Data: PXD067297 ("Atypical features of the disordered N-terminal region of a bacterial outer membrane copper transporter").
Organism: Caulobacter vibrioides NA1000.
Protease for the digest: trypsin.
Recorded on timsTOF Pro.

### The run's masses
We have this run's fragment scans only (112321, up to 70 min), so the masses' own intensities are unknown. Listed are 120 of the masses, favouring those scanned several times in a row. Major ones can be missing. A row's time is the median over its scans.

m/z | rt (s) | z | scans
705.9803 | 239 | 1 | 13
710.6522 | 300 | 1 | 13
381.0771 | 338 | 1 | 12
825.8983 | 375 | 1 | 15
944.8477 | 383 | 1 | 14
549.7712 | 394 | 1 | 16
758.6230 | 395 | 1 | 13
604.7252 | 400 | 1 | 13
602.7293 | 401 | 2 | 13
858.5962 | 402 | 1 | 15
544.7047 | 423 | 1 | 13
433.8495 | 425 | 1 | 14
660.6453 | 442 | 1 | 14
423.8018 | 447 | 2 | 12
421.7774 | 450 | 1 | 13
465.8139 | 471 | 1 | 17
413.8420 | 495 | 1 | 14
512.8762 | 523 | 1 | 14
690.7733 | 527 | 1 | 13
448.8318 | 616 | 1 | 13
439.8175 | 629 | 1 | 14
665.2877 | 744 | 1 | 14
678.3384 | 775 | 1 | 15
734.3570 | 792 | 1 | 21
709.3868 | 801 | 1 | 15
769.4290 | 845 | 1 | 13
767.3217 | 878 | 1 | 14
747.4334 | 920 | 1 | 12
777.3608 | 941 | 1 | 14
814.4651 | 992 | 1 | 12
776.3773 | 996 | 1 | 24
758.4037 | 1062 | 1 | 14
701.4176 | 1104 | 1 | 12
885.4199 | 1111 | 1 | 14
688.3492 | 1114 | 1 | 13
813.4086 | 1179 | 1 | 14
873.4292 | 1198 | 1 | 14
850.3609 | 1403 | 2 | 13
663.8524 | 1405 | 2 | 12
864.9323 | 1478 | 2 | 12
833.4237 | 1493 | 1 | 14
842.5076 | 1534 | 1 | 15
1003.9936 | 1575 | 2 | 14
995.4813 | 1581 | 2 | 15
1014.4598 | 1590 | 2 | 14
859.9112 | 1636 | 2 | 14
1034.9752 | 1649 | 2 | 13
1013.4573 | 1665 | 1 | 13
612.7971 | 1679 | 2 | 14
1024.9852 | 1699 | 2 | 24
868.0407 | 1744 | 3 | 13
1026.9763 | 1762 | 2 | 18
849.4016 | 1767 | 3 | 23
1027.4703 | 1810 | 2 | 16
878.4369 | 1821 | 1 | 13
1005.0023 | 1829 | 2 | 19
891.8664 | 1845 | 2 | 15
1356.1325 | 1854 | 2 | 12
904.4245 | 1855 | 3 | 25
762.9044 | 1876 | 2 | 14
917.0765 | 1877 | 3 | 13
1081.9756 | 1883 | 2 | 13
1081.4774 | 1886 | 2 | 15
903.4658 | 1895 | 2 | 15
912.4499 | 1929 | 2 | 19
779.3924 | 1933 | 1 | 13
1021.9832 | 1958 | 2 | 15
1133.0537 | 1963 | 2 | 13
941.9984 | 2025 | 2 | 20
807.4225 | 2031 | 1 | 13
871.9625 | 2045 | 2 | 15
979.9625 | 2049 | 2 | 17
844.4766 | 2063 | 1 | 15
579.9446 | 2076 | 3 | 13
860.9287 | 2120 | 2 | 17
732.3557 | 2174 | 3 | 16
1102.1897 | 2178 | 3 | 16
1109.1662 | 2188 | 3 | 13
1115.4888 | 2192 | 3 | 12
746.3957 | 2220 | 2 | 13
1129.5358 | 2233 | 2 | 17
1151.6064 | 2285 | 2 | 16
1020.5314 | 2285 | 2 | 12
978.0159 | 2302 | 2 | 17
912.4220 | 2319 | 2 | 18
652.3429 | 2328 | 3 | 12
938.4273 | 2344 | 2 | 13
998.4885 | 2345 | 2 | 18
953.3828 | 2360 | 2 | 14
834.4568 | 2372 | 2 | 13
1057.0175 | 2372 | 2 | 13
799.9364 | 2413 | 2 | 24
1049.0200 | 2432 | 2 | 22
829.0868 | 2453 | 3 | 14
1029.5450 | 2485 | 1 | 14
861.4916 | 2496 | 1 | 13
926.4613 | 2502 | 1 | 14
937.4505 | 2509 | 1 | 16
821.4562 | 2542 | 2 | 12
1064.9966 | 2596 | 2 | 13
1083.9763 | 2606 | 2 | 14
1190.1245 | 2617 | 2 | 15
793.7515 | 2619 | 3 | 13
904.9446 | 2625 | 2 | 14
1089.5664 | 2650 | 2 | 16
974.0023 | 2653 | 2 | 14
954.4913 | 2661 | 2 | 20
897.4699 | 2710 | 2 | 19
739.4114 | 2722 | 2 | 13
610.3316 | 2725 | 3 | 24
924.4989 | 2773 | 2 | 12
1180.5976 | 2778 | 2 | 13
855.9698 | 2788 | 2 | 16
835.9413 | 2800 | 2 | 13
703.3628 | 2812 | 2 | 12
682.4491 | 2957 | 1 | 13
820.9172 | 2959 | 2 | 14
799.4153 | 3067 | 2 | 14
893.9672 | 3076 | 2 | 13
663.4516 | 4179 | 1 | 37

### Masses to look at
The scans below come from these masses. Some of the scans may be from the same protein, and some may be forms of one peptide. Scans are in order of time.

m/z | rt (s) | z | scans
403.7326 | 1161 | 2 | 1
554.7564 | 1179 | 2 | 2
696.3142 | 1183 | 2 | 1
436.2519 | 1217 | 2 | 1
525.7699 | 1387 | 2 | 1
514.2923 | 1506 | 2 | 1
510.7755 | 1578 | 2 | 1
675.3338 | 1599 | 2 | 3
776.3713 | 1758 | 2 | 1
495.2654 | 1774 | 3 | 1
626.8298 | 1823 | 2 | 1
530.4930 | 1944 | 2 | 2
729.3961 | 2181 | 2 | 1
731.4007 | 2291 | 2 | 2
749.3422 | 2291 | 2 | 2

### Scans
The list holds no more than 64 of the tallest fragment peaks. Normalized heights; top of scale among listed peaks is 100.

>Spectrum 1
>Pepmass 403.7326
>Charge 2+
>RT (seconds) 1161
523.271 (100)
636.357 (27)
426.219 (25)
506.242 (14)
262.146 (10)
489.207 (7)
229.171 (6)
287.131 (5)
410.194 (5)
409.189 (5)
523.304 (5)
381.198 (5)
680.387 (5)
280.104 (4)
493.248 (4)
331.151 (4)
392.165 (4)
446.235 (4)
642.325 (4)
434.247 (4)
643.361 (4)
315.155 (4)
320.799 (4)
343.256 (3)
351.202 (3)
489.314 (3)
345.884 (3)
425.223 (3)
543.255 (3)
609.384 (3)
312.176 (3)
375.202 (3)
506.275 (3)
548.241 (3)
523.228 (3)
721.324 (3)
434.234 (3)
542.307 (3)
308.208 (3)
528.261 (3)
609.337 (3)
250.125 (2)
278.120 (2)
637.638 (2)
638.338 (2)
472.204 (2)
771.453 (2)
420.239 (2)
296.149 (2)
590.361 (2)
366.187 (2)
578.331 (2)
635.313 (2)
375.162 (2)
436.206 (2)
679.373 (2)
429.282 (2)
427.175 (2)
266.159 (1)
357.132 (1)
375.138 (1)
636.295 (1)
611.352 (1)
Fragment annotation: 312.176 y2 +HR; 426.219 y3 +N; 523.271 y4 +P; 636.357 y5 +L; 409.189 y3-NH3; 506.242 y4-NH3
First choice: GLLPNHR (prob. 0.95)

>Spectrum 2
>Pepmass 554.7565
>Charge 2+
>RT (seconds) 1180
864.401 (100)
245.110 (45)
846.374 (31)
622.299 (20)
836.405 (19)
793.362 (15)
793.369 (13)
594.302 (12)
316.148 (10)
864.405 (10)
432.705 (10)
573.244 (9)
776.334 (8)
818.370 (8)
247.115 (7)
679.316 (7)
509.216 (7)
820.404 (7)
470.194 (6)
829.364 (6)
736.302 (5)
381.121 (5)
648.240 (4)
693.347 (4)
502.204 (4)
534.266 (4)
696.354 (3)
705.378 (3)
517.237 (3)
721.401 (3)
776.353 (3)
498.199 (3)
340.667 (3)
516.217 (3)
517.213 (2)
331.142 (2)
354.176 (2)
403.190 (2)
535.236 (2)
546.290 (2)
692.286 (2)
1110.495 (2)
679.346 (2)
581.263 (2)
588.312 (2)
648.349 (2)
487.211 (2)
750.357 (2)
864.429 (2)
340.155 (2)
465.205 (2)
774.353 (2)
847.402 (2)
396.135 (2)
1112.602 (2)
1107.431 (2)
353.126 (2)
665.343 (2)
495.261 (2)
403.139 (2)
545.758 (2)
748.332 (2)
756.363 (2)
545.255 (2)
Fragment annotation: 245.110 y2 +PE; 316.148 y3 +A; 487.211 y5 +GN; 509.216 b4; 622.299 b5 +I; 679.316 b6 +G; 793.369 b7 +N; 864.405 b8 +A; 432.705 b8++; 470.194 y5-NH3; 776.334 b7-NH3; 594.302 a5; 836.405 a8; 545.758 p-H2O++; 331.142 internal-GC[Carbamidomethyl]I; 381.121 internal-YGC[Carbamidomethyl]
First choice: KYGC[Carbamidomethyl]IGNAPE (prob. 0.99)

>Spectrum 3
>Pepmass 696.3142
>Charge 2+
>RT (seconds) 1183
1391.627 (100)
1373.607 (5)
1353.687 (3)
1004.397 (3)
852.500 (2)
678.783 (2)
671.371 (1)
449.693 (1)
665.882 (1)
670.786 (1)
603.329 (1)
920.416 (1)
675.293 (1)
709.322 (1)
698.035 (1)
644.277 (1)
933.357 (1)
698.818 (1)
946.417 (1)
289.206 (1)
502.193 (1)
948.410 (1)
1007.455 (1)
Fragment annotation: 709.322 y7; 920.416 y9 +PN; 1007.455 y10 +S; 933.357 b9; 1004.397 b10 +A; 1391.627 p
First choice: NNGVSPNPDAVAAK + a potassium ion in place of a proton (+37.956 Da) (site open) (prob. 0.40) / something unlisted (prob. 0.60)

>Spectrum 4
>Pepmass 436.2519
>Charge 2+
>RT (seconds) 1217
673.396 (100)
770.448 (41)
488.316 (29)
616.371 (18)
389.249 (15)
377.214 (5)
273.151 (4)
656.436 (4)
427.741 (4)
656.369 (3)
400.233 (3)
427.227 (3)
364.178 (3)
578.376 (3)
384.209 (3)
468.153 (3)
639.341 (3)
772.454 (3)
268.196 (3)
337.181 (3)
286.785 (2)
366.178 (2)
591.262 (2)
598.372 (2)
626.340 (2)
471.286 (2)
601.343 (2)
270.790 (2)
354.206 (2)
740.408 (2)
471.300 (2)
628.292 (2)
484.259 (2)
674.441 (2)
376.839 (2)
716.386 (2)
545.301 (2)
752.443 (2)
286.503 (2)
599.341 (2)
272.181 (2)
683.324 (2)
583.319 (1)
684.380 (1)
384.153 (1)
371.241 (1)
Fragment annotation: 389.249 y3 +TLR; 488.316 y4 +V; 616.371 y5 +Q; 673.396 y6 +G; 770.448 y7 +P; 371.241 y3-H2O; 471.286 y4-NH3; 656.369 y6-NH3; 752.443 y7-H2O; 377.214 y7-NH3++; 366.178 b4-H2O; 427.741 p-NH3++
First choice: TPGQVTLR (prob. 0.99)

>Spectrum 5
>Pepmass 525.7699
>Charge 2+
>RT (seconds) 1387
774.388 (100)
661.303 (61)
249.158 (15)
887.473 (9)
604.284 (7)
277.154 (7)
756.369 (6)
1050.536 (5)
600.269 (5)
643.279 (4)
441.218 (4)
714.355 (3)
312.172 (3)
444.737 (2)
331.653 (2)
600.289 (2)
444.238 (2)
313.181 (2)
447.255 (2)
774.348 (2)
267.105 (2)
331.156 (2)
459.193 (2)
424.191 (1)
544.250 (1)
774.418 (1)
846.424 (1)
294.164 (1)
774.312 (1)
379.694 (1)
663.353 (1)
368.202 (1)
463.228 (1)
Fragment annotation: 441.218 y3 +EHR; 604.284 y4 +Y; 661.303 y5 +G; 331.156 y5++; 774.388 y6 +L; 887.473 y7 +I; 444.238 y7++; 277.154 b2 +YI; 447.255 b4 +LG; 294.164 y2-H2O; 424.191 y3-NH3; 756.369 y6-H2O; 249.158 a2; 1050.536 p; 267.105 internal-EH; 444.737 y7++ 13C
First choice: YILGYEHR (prob. 0.99)

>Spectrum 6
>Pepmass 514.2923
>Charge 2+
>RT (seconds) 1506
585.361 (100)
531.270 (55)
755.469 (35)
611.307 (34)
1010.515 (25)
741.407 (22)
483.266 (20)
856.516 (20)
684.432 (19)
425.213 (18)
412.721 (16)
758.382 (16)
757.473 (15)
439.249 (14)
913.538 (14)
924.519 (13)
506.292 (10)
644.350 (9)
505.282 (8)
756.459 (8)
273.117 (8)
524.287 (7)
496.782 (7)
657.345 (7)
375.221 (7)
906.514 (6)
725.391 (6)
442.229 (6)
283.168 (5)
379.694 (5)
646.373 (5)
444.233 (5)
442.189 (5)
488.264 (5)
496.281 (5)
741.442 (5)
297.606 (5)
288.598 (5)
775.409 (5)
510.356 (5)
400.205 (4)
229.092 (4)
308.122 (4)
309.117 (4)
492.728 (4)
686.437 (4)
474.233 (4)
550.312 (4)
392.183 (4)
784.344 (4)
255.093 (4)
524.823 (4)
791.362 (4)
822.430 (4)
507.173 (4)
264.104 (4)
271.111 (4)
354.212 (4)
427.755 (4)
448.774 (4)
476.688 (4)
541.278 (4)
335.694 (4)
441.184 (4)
Fragment annotation: 375.221 y3 +VEK; 585.361 y5 +PL; 684.432 y6 +V; 755.469 y7 +A; 856.516 y8 +T; 913.538 y9 +G; 273.117 b3 +NGT; 425.213 b5-H2O
First choice: NGTAVPLVEK (prob. 0.99)

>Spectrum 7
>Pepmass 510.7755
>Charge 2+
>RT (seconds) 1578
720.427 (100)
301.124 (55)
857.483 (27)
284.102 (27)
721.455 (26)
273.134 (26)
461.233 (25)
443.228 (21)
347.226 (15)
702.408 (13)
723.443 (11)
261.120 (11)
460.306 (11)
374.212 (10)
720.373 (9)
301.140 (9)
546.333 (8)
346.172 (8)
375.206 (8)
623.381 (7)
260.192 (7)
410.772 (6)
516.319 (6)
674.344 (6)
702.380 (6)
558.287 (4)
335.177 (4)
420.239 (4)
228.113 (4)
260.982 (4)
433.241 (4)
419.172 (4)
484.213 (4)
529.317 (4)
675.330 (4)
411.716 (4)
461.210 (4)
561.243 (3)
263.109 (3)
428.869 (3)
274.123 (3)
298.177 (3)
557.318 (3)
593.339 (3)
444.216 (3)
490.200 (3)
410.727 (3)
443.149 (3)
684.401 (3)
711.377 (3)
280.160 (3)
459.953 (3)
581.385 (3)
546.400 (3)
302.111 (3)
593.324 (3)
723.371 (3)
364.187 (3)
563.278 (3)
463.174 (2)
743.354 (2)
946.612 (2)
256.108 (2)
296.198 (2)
Fragment annotation: 260.192 y2 +LK; 347.226 y3 +S; 460.306 y4 +L; 623.381 y5 +Y; 720.427 y6 +P; 857.483 y7 +H; 301.124 b2 +YH; 561.243 b4 +PY; 702.408 y6-H2O; 420.239 y7-H2O++; 743.354 b6-H2O; 273.134 a2; 261.120 internal-PY; 346.172 internal-YLS-H2O; 364.187 internal-YLS; 461.233 internal-PYLS
First choice: YHPYLSLK (prob. 0.99)

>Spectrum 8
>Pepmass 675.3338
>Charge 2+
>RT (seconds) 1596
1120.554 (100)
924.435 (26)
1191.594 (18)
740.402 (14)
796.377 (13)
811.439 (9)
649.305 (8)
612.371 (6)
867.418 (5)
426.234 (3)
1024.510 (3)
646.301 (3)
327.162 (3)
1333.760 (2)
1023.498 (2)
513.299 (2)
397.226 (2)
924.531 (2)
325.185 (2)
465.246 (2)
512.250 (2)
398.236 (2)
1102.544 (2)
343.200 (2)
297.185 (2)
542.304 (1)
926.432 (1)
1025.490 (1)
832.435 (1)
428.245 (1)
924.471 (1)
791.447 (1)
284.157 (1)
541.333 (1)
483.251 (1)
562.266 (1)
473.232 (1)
Fragment annotation: 562.266 y4; 649.305 y5 +S; 796.377 y6 +F; 867.418 y7 +A; 924.435 y8 +G; 1023.498 y9 +V; 512.250 y9++; 1120.554 y10 +P; 1191.594 y11 +A; 327.162 b4; 426.234 b5 +V; 483.251 b6 +G; 1102.544 y10-H2O; 465.246 b6-H2O; 398.236 a5; 325.185 internal-APVG; 1024.510 y9 13C
First choice: SAAPVGAFSC[Carbamidomethyl]QVR (prob. 0.99)

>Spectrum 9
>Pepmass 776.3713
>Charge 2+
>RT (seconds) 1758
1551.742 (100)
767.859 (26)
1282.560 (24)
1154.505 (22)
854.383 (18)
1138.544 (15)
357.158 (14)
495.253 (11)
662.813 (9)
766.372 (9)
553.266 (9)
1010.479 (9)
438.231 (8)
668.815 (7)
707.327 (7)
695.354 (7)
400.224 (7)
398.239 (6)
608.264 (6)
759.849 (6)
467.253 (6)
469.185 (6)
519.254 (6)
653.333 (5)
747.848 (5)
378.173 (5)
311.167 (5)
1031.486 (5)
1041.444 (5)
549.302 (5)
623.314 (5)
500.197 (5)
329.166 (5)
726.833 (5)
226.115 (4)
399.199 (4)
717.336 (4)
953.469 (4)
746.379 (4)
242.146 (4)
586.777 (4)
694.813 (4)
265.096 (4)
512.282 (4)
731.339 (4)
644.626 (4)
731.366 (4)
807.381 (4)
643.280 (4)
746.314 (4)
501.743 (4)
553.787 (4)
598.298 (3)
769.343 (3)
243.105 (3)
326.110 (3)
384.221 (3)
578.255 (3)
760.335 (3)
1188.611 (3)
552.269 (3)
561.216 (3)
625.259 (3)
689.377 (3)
Fragment annotation: 438.231 y4; 623.314 y6 +AN; 854.383 y8 +C[Carbamidomethyl]A; 1154.505 y10 +NW; 1282.560 y11 +Q; 726.833 y13++ +GI; 398.239 b4; 512.282 b5 +N; 495.253 b5-NH3; 767.859 p-NH3++; 1551.742 p
First choice: VGIQNWC[Carbamidomethyl]AANGYAK (prob. 0.99)

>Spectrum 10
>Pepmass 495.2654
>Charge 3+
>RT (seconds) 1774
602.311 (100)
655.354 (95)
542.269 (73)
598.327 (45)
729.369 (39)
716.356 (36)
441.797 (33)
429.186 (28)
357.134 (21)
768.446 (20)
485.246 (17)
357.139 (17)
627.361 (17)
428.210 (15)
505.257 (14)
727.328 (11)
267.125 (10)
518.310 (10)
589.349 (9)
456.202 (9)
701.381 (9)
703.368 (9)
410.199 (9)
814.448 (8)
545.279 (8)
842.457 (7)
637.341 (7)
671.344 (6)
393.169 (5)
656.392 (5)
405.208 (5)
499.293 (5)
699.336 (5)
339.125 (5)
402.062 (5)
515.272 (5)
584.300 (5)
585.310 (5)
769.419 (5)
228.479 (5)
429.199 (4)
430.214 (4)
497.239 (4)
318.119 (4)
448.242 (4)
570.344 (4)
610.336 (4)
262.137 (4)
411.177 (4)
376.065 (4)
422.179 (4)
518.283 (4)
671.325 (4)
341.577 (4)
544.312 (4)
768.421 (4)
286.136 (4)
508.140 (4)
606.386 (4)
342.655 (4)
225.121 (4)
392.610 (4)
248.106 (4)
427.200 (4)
Fragment annotation: 448.242 y4; 505.257 y5 +G; 602.311 y6 +P; 716.356 y7 +N; 429.186 b3 +HQY; 542.269 b4 +L; 655.354 b5 +I; 584.300 y6-H2O; 411.177 b3-H2O; 637.341 b5-H2O; 627.361 a5; 357.139 internal-PGSD
First choice: HQYLIINPGSDVK (prob. 0.99)

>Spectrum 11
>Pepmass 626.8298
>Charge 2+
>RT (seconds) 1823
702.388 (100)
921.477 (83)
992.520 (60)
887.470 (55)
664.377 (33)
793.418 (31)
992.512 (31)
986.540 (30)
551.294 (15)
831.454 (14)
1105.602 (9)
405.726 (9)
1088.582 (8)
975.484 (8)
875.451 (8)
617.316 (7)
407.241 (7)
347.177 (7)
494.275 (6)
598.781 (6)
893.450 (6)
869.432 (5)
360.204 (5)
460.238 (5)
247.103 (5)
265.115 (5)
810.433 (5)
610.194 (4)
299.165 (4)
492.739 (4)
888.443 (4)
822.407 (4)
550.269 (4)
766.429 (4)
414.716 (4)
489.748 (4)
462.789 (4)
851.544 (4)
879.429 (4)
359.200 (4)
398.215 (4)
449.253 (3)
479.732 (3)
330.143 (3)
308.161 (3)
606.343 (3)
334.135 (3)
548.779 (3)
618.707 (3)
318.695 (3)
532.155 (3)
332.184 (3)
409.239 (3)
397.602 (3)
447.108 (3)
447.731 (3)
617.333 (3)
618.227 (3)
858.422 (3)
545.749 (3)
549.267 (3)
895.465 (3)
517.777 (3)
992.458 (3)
Fragment annotation: no assignments
First choice: unknown

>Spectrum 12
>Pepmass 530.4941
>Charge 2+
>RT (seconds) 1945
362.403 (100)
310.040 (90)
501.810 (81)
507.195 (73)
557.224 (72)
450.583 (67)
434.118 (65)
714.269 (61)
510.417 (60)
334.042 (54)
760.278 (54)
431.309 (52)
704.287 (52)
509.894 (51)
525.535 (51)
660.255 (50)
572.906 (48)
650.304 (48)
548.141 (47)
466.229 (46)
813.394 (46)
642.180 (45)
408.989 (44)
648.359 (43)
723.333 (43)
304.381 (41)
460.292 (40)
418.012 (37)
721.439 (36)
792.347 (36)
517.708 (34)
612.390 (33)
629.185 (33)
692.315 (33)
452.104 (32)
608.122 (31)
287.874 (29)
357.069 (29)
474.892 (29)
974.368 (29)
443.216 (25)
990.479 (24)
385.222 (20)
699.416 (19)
Fragment annotation: no assignments
First choice: no confident match

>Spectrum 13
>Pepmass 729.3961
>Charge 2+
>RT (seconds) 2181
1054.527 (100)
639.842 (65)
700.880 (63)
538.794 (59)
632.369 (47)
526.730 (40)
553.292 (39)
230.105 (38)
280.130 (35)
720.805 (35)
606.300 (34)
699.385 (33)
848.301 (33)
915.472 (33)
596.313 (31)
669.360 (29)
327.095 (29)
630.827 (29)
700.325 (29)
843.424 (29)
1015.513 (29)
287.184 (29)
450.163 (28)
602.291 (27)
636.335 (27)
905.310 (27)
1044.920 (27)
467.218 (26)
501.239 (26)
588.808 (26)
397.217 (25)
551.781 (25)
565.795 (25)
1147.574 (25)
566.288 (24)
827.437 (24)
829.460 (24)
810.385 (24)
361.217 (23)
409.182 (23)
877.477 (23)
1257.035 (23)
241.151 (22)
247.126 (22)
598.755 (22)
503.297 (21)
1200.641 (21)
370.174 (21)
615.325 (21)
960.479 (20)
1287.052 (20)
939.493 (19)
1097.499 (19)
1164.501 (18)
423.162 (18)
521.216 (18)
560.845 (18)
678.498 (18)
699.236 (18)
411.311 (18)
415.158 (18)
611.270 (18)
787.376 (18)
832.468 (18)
Fragment annotation: no assignments
First choice: not identified

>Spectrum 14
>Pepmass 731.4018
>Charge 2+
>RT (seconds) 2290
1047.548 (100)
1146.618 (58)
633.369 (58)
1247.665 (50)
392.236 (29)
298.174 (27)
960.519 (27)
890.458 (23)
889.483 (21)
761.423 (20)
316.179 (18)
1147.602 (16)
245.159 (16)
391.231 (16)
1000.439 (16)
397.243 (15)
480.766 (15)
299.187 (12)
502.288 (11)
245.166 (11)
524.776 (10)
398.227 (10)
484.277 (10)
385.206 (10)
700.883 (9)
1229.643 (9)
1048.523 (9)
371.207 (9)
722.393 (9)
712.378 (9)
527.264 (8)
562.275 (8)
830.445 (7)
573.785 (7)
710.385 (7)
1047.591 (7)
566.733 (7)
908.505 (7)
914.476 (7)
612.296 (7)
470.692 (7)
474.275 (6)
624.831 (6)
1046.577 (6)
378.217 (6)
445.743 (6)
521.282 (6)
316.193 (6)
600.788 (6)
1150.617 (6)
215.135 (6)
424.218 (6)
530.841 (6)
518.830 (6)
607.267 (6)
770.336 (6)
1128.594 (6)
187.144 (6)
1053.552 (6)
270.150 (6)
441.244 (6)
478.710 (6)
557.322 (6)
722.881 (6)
Fragment annotation: 391.231 y3 +FPK; 633.369 y5 +LQ[Deamidated]; 761.423 y6 +Q; 889.483 y7 +Q; 960.519 y8 +A; 480.766 y8++; 1047.548 y9 +S; 1146.618 y10 +V; 1247.665 y11 +T; 316.193 b3 +TIT; 502.288 b5 +VS; 1128.594 y10-H2O; 1229.643 y11-H2O; 298.174 b3-H2O; 397.243 b4-H2O; 484.277 b5-H2O; 1053.552 b10-H2O; 187.144 a2; 722.393 p-H2O++; 722.881 p-NH3++; 441.244 internal-AQQL
First choice: TITVSAQQLQ[Deamidated]FPK (prob. 0.90) / TITVSAQQ[Deamidated]LQFPK (prob. 0.10)
The site of the modification is ambiguous.

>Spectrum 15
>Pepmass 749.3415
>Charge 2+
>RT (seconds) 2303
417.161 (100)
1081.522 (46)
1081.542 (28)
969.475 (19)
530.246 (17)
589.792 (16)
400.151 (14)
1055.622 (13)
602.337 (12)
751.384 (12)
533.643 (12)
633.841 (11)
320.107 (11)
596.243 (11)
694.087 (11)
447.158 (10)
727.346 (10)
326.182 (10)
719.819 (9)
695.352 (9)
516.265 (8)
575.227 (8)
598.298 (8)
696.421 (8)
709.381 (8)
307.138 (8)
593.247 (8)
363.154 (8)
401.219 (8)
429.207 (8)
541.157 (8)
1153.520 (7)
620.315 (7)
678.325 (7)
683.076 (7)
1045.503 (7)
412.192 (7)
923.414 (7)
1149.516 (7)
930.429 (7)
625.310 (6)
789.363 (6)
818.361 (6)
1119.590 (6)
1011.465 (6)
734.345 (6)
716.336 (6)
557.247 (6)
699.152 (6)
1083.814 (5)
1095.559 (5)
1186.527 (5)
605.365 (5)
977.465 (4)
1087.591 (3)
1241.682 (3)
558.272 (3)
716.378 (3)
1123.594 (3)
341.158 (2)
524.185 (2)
Fragment annotation: 320.107 y3 +DGE; 417.161 y4 +P; 530.246 y5 +L; 734.345 b8; 1081.522 b11 +SFL; 589.792 b12++ +P; 558.272 b6-H2O; 716.336 b8-H2O
First choice: KGDGFASASFLPDGE (prob. 0.70) / something unlisted (prob. 0.30)

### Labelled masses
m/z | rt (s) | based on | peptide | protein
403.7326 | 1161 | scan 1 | GLLPNHR | OAR protein (A0A0H3C6X0)
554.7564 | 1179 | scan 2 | KYGC[Carbamidomethyl]IGNAPE | OAR protein (A0A0H3C6X0)
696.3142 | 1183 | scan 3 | NNGVSPNPDAVAAK + a potassium ion in place of a proton (+37.956 Da) (site open) (only a guess) | OAR protein (A0A0H3C6X0), if the peptide is right
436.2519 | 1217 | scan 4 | TPGQVTLR | 2,5-diketo-D-gluconic acid reductase (A0A0H3CDD0)
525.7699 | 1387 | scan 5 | YILGYEHR | OAR protein (A0A0H3C6X0)
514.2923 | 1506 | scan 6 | NGTAVPLVEK | 2,5-diketo-D-gluconic acid reductase (A0A0H3CDD0)
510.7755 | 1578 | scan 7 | YHPYLSLK | 2,5-diketo-D-gluconic acid reductase (A0A0H3CDD0)
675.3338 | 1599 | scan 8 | SAAPVGAFSC[Carbamidomethyl]QVR | OAR protein (A0A0H3C6X0)
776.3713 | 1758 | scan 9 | VGIQNWC[Carbamidomethyl]AANGYAK | OAR protein (A0A0H3C6X0)
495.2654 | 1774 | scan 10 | HQYLIINPGSDVK | OAR protein (A0A0H3C6X0)
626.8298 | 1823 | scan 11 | unknown | -
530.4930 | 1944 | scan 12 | unknown | -
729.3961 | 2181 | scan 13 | unknown | -
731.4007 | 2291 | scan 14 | TITVSAQQLQ[Deamidated]FPK (site uncertain) | OAR protein (A0A0H3C6X0)
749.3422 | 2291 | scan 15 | KGDGFASASFLPDGE (uncertain) | Uncharacterized protein (A0A0H3C5A8), if the peptide is right

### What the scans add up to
- Scans 1, 2, 5, 8, 9, 10 and 14: 7 peptides of OAR protein (CCNA_00974, A0A0H3C6X0). These scans cover residues 683-695, 719-726, 753-766, 782-794, 809-821, 886-892 and 921-930 of its 1055 residues. Scan 3 may belong here too.
- Scans 4, 6 and 7: 3 peptides of 2,5-diketo-D-gluconic acid reductase (CCNA_03541, A0A0H3CDD0). These scans cover residues 27-36, 164-171 and 211-218 of its 279 residues.